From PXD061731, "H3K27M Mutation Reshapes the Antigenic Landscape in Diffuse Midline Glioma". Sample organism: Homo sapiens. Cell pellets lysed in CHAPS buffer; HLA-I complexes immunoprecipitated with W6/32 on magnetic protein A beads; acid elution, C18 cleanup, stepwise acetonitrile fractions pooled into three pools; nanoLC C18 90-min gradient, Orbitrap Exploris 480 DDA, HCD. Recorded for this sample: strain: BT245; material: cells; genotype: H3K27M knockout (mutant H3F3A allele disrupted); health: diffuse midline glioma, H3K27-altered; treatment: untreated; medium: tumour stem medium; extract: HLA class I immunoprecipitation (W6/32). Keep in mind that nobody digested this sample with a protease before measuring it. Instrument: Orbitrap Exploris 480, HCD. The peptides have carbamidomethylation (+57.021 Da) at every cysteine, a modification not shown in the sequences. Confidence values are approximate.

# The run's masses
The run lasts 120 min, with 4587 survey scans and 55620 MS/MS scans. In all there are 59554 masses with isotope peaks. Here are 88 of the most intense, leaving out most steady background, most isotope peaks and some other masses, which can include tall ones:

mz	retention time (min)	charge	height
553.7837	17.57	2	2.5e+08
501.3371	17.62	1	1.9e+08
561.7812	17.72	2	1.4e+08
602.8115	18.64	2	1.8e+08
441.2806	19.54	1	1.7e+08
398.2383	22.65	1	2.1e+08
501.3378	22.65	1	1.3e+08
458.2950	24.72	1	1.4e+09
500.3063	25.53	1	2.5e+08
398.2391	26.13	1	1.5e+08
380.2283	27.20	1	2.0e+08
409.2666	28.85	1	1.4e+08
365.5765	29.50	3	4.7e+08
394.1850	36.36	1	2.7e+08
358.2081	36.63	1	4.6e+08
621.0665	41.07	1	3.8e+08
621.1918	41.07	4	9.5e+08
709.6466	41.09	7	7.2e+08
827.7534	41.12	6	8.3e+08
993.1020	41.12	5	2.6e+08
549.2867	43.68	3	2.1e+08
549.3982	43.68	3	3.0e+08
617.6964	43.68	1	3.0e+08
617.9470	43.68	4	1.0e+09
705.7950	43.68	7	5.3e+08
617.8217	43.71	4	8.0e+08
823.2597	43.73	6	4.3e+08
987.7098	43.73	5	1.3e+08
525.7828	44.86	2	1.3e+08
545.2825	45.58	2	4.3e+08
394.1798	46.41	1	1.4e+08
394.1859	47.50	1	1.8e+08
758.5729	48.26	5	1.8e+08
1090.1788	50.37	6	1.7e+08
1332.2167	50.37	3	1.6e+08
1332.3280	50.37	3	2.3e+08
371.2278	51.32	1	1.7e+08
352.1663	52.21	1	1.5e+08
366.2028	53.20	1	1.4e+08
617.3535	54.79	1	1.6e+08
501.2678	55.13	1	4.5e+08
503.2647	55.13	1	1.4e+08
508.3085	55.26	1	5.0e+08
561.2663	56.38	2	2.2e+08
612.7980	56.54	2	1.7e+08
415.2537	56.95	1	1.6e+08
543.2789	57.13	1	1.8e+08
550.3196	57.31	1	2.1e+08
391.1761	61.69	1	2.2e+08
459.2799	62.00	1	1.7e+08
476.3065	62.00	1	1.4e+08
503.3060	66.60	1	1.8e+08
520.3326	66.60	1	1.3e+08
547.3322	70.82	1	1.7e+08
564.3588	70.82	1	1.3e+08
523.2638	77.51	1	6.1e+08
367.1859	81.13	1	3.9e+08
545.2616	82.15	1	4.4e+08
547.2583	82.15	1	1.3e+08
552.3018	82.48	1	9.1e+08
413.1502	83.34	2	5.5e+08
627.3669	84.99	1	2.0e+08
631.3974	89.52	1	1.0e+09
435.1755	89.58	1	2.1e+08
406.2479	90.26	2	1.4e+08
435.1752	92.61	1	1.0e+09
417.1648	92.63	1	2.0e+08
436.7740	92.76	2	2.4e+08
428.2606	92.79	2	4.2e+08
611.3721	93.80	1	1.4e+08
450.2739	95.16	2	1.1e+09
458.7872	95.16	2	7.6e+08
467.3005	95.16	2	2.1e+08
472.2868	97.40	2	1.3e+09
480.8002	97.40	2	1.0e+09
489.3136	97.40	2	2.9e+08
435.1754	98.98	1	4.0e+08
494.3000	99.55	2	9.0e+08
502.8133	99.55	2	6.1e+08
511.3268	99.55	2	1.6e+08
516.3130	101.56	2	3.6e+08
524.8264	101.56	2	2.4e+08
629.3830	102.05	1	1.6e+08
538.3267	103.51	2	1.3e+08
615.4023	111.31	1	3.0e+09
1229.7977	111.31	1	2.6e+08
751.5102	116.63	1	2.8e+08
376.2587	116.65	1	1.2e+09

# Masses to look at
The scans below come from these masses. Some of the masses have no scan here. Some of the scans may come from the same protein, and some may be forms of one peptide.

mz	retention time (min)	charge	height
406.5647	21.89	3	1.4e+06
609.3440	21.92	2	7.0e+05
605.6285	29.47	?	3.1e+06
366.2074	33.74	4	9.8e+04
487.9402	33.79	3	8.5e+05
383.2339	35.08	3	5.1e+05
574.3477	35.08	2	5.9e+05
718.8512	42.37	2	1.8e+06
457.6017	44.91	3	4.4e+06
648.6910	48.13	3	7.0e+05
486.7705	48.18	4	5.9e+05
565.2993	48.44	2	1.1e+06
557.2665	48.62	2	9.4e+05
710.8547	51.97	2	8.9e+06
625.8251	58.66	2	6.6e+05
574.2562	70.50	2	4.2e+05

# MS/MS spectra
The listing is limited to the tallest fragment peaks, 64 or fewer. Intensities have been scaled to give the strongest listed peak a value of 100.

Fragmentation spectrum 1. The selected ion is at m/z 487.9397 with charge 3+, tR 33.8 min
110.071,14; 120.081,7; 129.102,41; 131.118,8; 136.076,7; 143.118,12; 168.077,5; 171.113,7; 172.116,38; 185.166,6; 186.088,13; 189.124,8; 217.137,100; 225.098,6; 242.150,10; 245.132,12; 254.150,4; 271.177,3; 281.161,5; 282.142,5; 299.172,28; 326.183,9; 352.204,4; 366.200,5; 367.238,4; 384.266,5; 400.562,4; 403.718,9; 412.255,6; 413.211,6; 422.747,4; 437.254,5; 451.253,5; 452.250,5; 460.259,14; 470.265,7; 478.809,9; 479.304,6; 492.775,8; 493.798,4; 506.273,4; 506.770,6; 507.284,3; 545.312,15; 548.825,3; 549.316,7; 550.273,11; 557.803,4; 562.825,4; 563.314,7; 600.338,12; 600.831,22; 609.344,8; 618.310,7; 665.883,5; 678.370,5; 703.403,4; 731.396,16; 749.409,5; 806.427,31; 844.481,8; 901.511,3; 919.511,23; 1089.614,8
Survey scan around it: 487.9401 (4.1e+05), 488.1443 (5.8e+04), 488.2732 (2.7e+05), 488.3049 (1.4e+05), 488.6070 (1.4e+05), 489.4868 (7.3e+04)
Top hit: MLQGIIGAKHSHLG (99%)
From: Stomatin (STOM, P27105)
Fragment assignments: 110.071 [imm(H)], 171.113 [y2-H2O], 186.088 [int. QG], 189.124 [y2], 217.137 [a2], 225.098 [int. HS], 242.150 [int. LQ], 245.132 [b2], 299.172 [int. LQG], 326.183 [y3], 366.200 [y7-H2O++], 403.718 [y8++], 412.255 [int. LQGI], 413.211 [y4], 451.253 [y9-H2O++], 460.259 [y9++], 545.312 [y11++], 550.273 [y5], 600.338 [y12-H2O++], 600.831 [y12-NH3++], 609.344 [y12++], 665.883 [y13++], 678.370 [y6], 731.396 [y7-H2O], 749.409 [y7], 806.427 [y8], 919.511 [y9], 1089.614 [y11]

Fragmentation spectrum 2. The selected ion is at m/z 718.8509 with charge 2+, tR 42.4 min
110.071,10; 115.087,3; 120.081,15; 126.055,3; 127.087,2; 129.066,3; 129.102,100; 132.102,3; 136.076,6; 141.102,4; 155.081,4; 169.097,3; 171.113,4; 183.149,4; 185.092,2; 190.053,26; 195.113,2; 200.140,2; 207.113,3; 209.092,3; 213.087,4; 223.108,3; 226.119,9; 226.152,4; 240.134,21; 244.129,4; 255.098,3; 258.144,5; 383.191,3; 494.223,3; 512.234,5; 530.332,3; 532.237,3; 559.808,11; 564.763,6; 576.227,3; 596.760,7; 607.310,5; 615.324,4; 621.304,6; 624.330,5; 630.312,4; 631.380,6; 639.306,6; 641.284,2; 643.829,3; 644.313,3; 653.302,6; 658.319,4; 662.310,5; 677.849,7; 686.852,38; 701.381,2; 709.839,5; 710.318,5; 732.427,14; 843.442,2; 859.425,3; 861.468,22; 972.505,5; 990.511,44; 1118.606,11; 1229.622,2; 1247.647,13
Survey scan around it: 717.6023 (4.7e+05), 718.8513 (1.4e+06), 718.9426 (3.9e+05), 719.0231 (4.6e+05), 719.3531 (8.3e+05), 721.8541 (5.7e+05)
Top hit: (ac)-M(ox)EKEETTRELL (99%)
From: Neuroblast differentiation-associated protein AHNAK (AHNAK, Q09666)
Fragment assignments: 132.102 [y1], 190.053 [b1], 255.098 [b2-CH4SO], 383.191 [b3-CH4SO], 512.234 [b4-CH4SO], 530.332 [y4], 532.237 [b8++], 559.808 [y9++], 576.227 [b4], 596.760 [b9++], 615.324 [y10-H2O++], 624.330 [y10++], 631.380 [y5], 653.302 [b10++], 686.852 [p-CH4SO++], 709.839 [p-H2O++], 732.427 [y6], 861.468 [y7], 972.505 [y8-H2O], 990.511 [y8], 1118.606 [y9], 1229.622 [y10-H2O], 1247.647 [y10]

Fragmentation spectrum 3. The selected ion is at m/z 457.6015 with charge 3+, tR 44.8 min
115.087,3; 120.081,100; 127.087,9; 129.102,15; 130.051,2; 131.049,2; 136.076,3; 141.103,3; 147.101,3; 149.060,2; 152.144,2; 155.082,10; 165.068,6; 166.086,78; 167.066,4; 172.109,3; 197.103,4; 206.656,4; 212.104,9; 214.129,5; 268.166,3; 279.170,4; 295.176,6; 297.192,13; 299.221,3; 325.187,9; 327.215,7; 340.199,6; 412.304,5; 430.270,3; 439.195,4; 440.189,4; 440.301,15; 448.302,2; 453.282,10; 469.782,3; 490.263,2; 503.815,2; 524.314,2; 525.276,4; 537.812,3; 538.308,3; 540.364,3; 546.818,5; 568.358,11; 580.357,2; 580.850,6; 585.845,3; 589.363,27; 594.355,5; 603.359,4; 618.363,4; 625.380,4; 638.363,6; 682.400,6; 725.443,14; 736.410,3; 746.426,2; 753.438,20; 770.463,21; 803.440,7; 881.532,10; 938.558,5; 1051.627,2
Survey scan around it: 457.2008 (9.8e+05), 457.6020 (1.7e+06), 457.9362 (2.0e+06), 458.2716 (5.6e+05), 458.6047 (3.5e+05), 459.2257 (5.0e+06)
Top hit: GRILQGGAKGPGLF (99%)
From: Stomatin (STOM, P27105)
Fragment assignments: 120.081 [imm(F)], 127.087 [int. GP-CO], 155.082 [int. GP], 166.086 [y1], 197.103 [b2-NH3], 212.104 [int. GPG], 214.129 [b2], 268.166 [int. PGL], 279.170 [y2], 299.221 [a3], 325.187 [int. GPGL], 327.215 [b3], 340.199 [int. KGPG], 412.304 [a4], 440.301 [b4], 469.782 [b10++], 490.263 [y5], 537.812 [b12-H2O++], 538.308 [b12-NH3++], 540.364 [a5], 546.818 [b12++], 568.358 [b5], 594.355 [b13-H2O++], 603.359 [b13++], 618.363 [y6], 625.380 [b6], 682.400 [b7], 725.443 [a8], 736.410 [b8-NH3], 746.426 [y8], 753.438 [b8], 803.440 [y9], 881.532 [b9], 938.558 [b10]

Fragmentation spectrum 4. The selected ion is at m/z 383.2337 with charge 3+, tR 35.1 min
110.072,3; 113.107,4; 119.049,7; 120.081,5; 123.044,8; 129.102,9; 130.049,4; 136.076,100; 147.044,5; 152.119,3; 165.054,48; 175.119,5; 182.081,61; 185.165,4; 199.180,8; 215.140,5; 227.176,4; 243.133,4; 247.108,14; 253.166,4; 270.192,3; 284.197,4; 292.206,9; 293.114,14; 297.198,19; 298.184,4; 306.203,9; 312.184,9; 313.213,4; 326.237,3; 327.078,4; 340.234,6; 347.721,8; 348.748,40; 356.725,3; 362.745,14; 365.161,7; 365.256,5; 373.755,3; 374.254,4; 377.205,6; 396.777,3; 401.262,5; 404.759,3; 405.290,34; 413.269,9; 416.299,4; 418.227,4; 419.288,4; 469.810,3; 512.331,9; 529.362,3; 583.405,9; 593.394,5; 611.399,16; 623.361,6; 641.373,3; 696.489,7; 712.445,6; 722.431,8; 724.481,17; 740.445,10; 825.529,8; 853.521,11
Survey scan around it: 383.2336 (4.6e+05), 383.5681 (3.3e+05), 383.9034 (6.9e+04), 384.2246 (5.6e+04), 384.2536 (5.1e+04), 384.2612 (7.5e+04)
Top hit: LRNKVIIEY (99%)
From: Box C/D snoRNA protein 1 (ZNHIT6, Q9NWK9)
Fragment assignments: 136.076 [imm(Y)], 182.081 [y1], 199.180 [int. II-CO], 215.140 [int. IE-CO], 227.176 [int. II], 243.133 [int. IE], 253.166 [b2-NH3], 270.192 [b2], 293.114 [y2-H2O], 297.198 [b5-H2O++], 306.203 [b5++], 362.745 [b6++], 419.288 [b7++], 512.331 [b4], 583.405 [a5], 593.394 [b5-H2O], 611.399 [b5], 696.489 [a6], 724.481 [b6]

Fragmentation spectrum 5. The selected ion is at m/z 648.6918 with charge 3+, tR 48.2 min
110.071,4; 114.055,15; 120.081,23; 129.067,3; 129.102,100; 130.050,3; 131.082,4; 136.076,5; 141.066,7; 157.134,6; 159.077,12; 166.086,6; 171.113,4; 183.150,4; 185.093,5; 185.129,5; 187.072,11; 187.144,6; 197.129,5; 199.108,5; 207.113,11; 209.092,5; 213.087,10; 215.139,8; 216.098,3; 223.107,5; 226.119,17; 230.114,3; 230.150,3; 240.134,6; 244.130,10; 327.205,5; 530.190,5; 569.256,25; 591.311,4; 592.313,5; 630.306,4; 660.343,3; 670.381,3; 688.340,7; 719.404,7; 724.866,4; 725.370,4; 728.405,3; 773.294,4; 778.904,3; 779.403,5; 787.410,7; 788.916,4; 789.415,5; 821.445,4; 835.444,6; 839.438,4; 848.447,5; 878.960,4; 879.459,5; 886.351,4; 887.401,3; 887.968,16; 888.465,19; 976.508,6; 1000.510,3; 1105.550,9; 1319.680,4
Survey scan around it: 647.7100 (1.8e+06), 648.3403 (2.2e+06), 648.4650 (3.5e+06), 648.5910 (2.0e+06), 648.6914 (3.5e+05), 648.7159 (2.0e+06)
Top hit: NRSSKDVPLTIKDPAVGF (90%)
From: Lysosomal acid glucosylceramidase (GBA1, P04062)
Fragment assignments: 120.081 [imm(F)], 166.086 [y1], 223.107 [y2], 660.343 [a6], 670.381 [b12++], 688.340 [b6], 787.410 [b7]

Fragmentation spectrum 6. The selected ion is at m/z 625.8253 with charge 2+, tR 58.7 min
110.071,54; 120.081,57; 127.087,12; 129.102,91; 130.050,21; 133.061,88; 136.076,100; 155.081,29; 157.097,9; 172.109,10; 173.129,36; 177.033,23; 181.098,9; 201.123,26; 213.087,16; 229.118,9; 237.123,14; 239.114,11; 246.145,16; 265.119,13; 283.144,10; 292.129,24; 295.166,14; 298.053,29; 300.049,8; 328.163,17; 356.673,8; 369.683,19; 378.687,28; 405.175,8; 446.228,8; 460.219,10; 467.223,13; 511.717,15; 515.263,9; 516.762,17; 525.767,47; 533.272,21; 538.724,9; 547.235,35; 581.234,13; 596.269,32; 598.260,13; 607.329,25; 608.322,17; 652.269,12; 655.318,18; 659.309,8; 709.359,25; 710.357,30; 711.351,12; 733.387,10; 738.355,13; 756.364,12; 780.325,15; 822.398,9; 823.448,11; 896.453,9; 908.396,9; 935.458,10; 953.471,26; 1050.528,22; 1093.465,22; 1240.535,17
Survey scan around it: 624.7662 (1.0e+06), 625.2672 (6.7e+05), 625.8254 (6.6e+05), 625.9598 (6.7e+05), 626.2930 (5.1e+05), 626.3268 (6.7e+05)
Top hit: ISPGYSIHTYL (99%)
From: Lysosomal acid glucosylceramidase (GBA1, P04062)
Fragment assignments: 110.071 [imm(H)], 136.076 [imm(Y)], 173.129 [a2], 201.123 [b2], 295.166 [y2], 405.175 [int. SPGY], 515.263 [y4-H2O], 516.762 [y9-H2O++], 525.767 [y9++], 533.272 [y4], 655.318 [int. PGYSIH], 733.387 [y6], 896.453 [y7], 935.458 [y8-H2O], 953.471 [y8], 1050.528 [y9]
Probably mixed in: AQHDEAQQNAFYQVLN, charge 3, m/z 625.96; its peaks: 133.061 [y1], 246.145 [y2], 581.234 [b5], 652.269 [b6], 780.325 [b7], 1093.465 [b10], 1240.535 [b11]

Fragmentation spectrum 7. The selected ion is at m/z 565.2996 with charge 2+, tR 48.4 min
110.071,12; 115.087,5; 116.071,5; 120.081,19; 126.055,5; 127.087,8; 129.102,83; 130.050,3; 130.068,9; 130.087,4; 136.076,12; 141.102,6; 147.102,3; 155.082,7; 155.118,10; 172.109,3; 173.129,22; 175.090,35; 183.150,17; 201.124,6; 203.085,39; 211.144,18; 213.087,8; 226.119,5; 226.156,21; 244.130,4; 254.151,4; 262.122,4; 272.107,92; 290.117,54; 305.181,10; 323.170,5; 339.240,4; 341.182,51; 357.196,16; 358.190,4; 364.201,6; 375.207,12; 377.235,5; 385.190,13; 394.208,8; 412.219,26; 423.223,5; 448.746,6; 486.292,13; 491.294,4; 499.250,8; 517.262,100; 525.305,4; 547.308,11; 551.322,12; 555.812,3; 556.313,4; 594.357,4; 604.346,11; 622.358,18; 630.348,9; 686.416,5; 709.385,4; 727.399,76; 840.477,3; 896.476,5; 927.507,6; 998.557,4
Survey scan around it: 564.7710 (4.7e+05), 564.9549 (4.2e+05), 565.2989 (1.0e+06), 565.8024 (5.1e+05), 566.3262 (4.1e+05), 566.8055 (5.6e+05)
Top hit: MASIPLPDKAS (99%)
From: Purine nucleoside phosphorylase (PNP, P00491)
Fragment assignments: 173.129 [int. SI-CO], 175.090 [a2], 183.150 [int. IP-CO], 201.124 [int. SI], 203.085 [b2], 211.144 [int. IP], 213.087 [int. PD], 244.130 [int. DK], 262.122 [a3], 272.107 [b3-H2O], 290.117 [b3], 305.181 [y3], 341.182 [int. PDK], 364.201 [y7++], 385.190 [b4-H2O], 412.219 [int. PDKA], 423.223 [int. PLPD], 499.250 [y5-H2O], 517.262 [y5], 551.322 [int. PLPDK], 622.358 [int. PLPDKA], 630.348 [y6], 709.385 [y7-H2O], 727.399 [y7], 840.477 [y8], 927.507 [y9], 998.557 [y10]

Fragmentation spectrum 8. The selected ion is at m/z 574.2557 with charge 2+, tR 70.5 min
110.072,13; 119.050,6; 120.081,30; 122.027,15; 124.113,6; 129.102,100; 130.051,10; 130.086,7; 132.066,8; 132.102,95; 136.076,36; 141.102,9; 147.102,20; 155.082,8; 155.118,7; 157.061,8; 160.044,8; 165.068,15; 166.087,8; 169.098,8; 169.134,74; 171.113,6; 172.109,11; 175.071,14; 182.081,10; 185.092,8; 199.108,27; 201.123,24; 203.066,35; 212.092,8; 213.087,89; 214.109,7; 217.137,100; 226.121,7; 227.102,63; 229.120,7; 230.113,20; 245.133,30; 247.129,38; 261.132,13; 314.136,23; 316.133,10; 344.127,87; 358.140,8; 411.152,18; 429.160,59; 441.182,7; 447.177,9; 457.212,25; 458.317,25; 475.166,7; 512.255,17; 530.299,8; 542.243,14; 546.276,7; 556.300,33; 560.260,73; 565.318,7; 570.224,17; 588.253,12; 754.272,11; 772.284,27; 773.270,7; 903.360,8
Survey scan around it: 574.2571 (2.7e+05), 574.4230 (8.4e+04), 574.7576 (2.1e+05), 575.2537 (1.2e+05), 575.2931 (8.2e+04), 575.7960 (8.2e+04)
Top hit: IMPDMPESDL (90%)
From: Sodium-dependent neutral amino acid transporter B(0)AT2 (SLC6A15, Q9H2J7)
Fragment assignments: 132.102 [y1], 217.137 [a2], 229.120 [y2-H2O], 245.133 [b2], 247.129 [y2], 314.136 [int. PES], 344.127 [int. MPD], 429.160 [int. PESD], 441.182 [int. PDMP], 457.212 [b4], 475.166 [int. MPDM], 542.243 [y5-H2O], 560.260 [y5], 570.224 [int. PDMPE], 588.253 [b5]

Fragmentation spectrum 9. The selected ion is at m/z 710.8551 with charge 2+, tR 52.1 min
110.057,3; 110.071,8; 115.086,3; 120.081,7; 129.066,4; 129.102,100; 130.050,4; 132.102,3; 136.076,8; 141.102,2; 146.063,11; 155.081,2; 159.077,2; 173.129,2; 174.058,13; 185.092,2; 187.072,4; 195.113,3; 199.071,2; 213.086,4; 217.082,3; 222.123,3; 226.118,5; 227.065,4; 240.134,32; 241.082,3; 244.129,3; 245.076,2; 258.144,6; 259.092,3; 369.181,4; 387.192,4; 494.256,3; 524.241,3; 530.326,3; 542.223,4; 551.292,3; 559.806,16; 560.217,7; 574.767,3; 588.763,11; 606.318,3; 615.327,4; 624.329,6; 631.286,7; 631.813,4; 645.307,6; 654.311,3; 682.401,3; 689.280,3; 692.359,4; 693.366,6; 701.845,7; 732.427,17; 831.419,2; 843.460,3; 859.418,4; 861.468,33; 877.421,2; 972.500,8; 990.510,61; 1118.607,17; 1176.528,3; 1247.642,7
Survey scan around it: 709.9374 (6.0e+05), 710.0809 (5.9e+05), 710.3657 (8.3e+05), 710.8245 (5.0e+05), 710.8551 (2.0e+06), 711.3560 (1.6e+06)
Compared with scan 2, this peptide measures about 15.99 Da lighter. Recurring here: scan 2's y4, y6, y7, y8, y9, y9++, y10 and y10++. Moved by the same mass, divided by the ion's charge: scan 2's b1 to 174.058, b8++ to 524.241, b9++ to 588.763, b10++ to 645.307.
Top hit: (ac)-MEKEETTRELL (99%)
From: Neuroblast differentiation-associated protein AHNAK (AHNAK, Q09666)
Fragment assignments: 132.102 [y1], 146.063 [a1], 174.058 [b1], 240.134 [int. EK-H2O], 241.082 [int. EE-H2O], 258.144 [int. EK], 259.092 [int. EE], 524.241 [b8++], 530.326 [y4], 542.223 [b4-H2O], 551.292 [y9-NH3++], 559.806 [y9++], 588.763 [b9++], 615.327 [y10-H2O++], 624.329 [y10++], 645.307 [b10++], 689.280 [b5], 701.845 [p-H2O++], 732.427 [y6], 843.460 [y7-H2O], 861.468 [y7], 972.500 [y8-H2O], 990.510 [y8], 1118.607 [y9], 1176.528 [b9], 1247.642 [y10]

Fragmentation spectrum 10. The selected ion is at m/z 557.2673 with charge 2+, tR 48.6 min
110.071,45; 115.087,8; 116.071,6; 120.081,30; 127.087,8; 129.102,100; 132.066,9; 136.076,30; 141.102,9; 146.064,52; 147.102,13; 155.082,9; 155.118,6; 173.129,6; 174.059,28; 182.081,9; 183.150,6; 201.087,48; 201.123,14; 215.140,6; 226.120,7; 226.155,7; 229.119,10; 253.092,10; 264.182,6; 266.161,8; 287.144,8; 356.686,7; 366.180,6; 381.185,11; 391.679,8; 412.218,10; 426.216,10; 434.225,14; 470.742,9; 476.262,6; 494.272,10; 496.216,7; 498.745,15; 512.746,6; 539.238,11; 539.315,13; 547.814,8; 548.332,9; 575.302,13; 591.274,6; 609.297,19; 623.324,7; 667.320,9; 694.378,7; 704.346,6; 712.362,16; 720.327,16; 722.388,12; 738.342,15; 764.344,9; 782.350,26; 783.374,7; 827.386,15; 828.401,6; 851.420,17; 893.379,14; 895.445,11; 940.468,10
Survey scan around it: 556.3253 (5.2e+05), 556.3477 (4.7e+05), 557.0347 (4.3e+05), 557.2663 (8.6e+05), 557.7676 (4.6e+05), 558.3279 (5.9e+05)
Top hit: (ac)-MLDHKDLEA (99%)
From: Protein FAM234A (FAM234A, Q9H0X4)
Fragment assignments: 110.071 [imm(H)], 146.064 [a1], 174.059 [b1], 201.087 [y2-H2O], 287.144 [b2], 356.686 [y6++], 366.180 [int. LDH], 391.679 [b6++], 470.742 [y8++], 494.272 [int. LDHK], 496.216 [int. DHKD], 512.746 [b8++], 539.238 [b4], 575.302 [y5], 667.320 [b5], 712.362 [y6], 764.344 [b6-H2O], 782.350 [b6], 827.386 [y7], 895.445 [b7], 940.468 [y8]

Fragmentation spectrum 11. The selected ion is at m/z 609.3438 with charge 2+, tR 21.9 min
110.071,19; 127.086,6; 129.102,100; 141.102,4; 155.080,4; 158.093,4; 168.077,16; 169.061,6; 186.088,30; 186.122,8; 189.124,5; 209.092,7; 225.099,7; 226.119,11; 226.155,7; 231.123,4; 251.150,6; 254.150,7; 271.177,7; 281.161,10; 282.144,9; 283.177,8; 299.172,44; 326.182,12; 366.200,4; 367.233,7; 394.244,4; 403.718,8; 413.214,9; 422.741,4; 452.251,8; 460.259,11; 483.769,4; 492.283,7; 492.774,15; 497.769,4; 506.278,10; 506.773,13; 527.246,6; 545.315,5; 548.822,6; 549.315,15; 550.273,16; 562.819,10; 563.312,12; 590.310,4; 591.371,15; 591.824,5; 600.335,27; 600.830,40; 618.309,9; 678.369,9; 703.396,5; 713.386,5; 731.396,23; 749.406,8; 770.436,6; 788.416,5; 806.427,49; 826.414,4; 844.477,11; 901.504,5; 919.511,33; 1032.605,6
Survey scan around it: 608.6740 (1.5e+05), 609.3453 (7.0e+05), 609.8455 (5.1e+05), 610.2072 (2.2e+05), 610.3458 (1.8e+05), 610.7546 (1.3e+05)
Against scan 1, the neutral mass is about 244.12 Da lighter. Shared peaks include scan 1's y5, y6, y7, y8, y8++, y9, y9++ and y11++.
Top hit: QGIIGAKHSHLG (99%)
From: Stomatin (STOM, P27105)
Fragment assignments: 110.071 [imm(H)], 158.093 [a2], 168.077 [b2-H2O], 169.061 [b2-NH3], 186.088 [b2], 189.124 [y2], 225.099 [int. HS], 251.150 [int. HL], 271.177 [a3], 281.161 [b3-H2O], 282.144 [b3-NH3], 299.172 [b3], 326.182 [y3], 366.200 [y7-H2O++], 394.244 [b4-H2O], 403.718 [y8++], 413.214 [y4], 452.251 [b5-NH3], 460.259 [y9++], 506.278 [b10-H2O++], 506.773 [b10-NH3++], 545.315 [y11++], 550.273 [y5], 562.819 [b11-H2O++], 563.312 [b11-NH3++], 600.335 [p-H2O++], 600.830 [p-NH3++], 678.369 [y6], 731.396 [y7-H2O], 749.406 [y7], 788.416 [y8-H2O], 806.427 [y8], 901.504 [y9-H2O], 919.511 [y9], 1032.605 [y10]

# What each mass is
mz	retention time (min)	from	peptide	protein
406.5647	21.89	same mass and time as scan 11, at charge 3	QGIIGAKHSHLG	STOM
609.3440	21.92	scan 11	QGIIGAKHSHLG	STOM
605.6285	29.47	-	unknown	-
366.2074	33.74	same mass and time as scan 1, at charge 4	MLQGIIGAKHSHLG	STOM
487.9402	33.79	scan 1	MLQGIIGAKHSHLG	STOM
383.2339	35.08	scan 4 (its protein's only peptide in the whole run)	LRNKVIIEY	ZNHIT6 (rests on one peptide)
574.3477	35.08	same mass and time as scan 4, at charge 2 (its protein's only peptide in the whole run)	LRNKVIIEY	ZNHIT6 (rests on one peptide)
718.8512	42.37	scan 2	(ac)-M(ox)EKEETTRELL	AHNAK
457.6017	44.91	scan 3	GRILQGGAKGPGLF	STOM
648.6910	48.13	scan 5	NRSSKDVPLTIKDPAVGF	GBA1
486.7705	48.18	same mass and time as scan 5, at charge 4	NRSSKDVPLTIKDPAVGF	GBA1
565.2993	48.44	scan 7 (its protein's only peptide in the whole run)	MASIPLPDKAS	PNP (rests on one peptide)
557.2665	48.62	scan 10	(ac)-MLDHKDLEA	FAM234A
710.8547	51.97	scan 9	(ac)-MEKEETTRELL	AHNAK
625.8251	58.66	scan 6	ISPGYSIHTYL	GBA1
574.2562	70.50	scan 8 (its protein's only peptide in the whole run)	IMPDMPESDL	SLC6A15 (rests on one peptide)

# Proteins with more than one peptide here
- Scans 1, 3 and 11: 3 peptides of Stomatin (STOM, P27105). These scans cover residues 69-82 and 275-288 of its 288 residues.
- Scans 5 and 6: 2 peptides of Lysosomal acid glucosylceramidase (GBA1, P04062). These scans cover residues 501-518 and 522-532 of its 536 residues.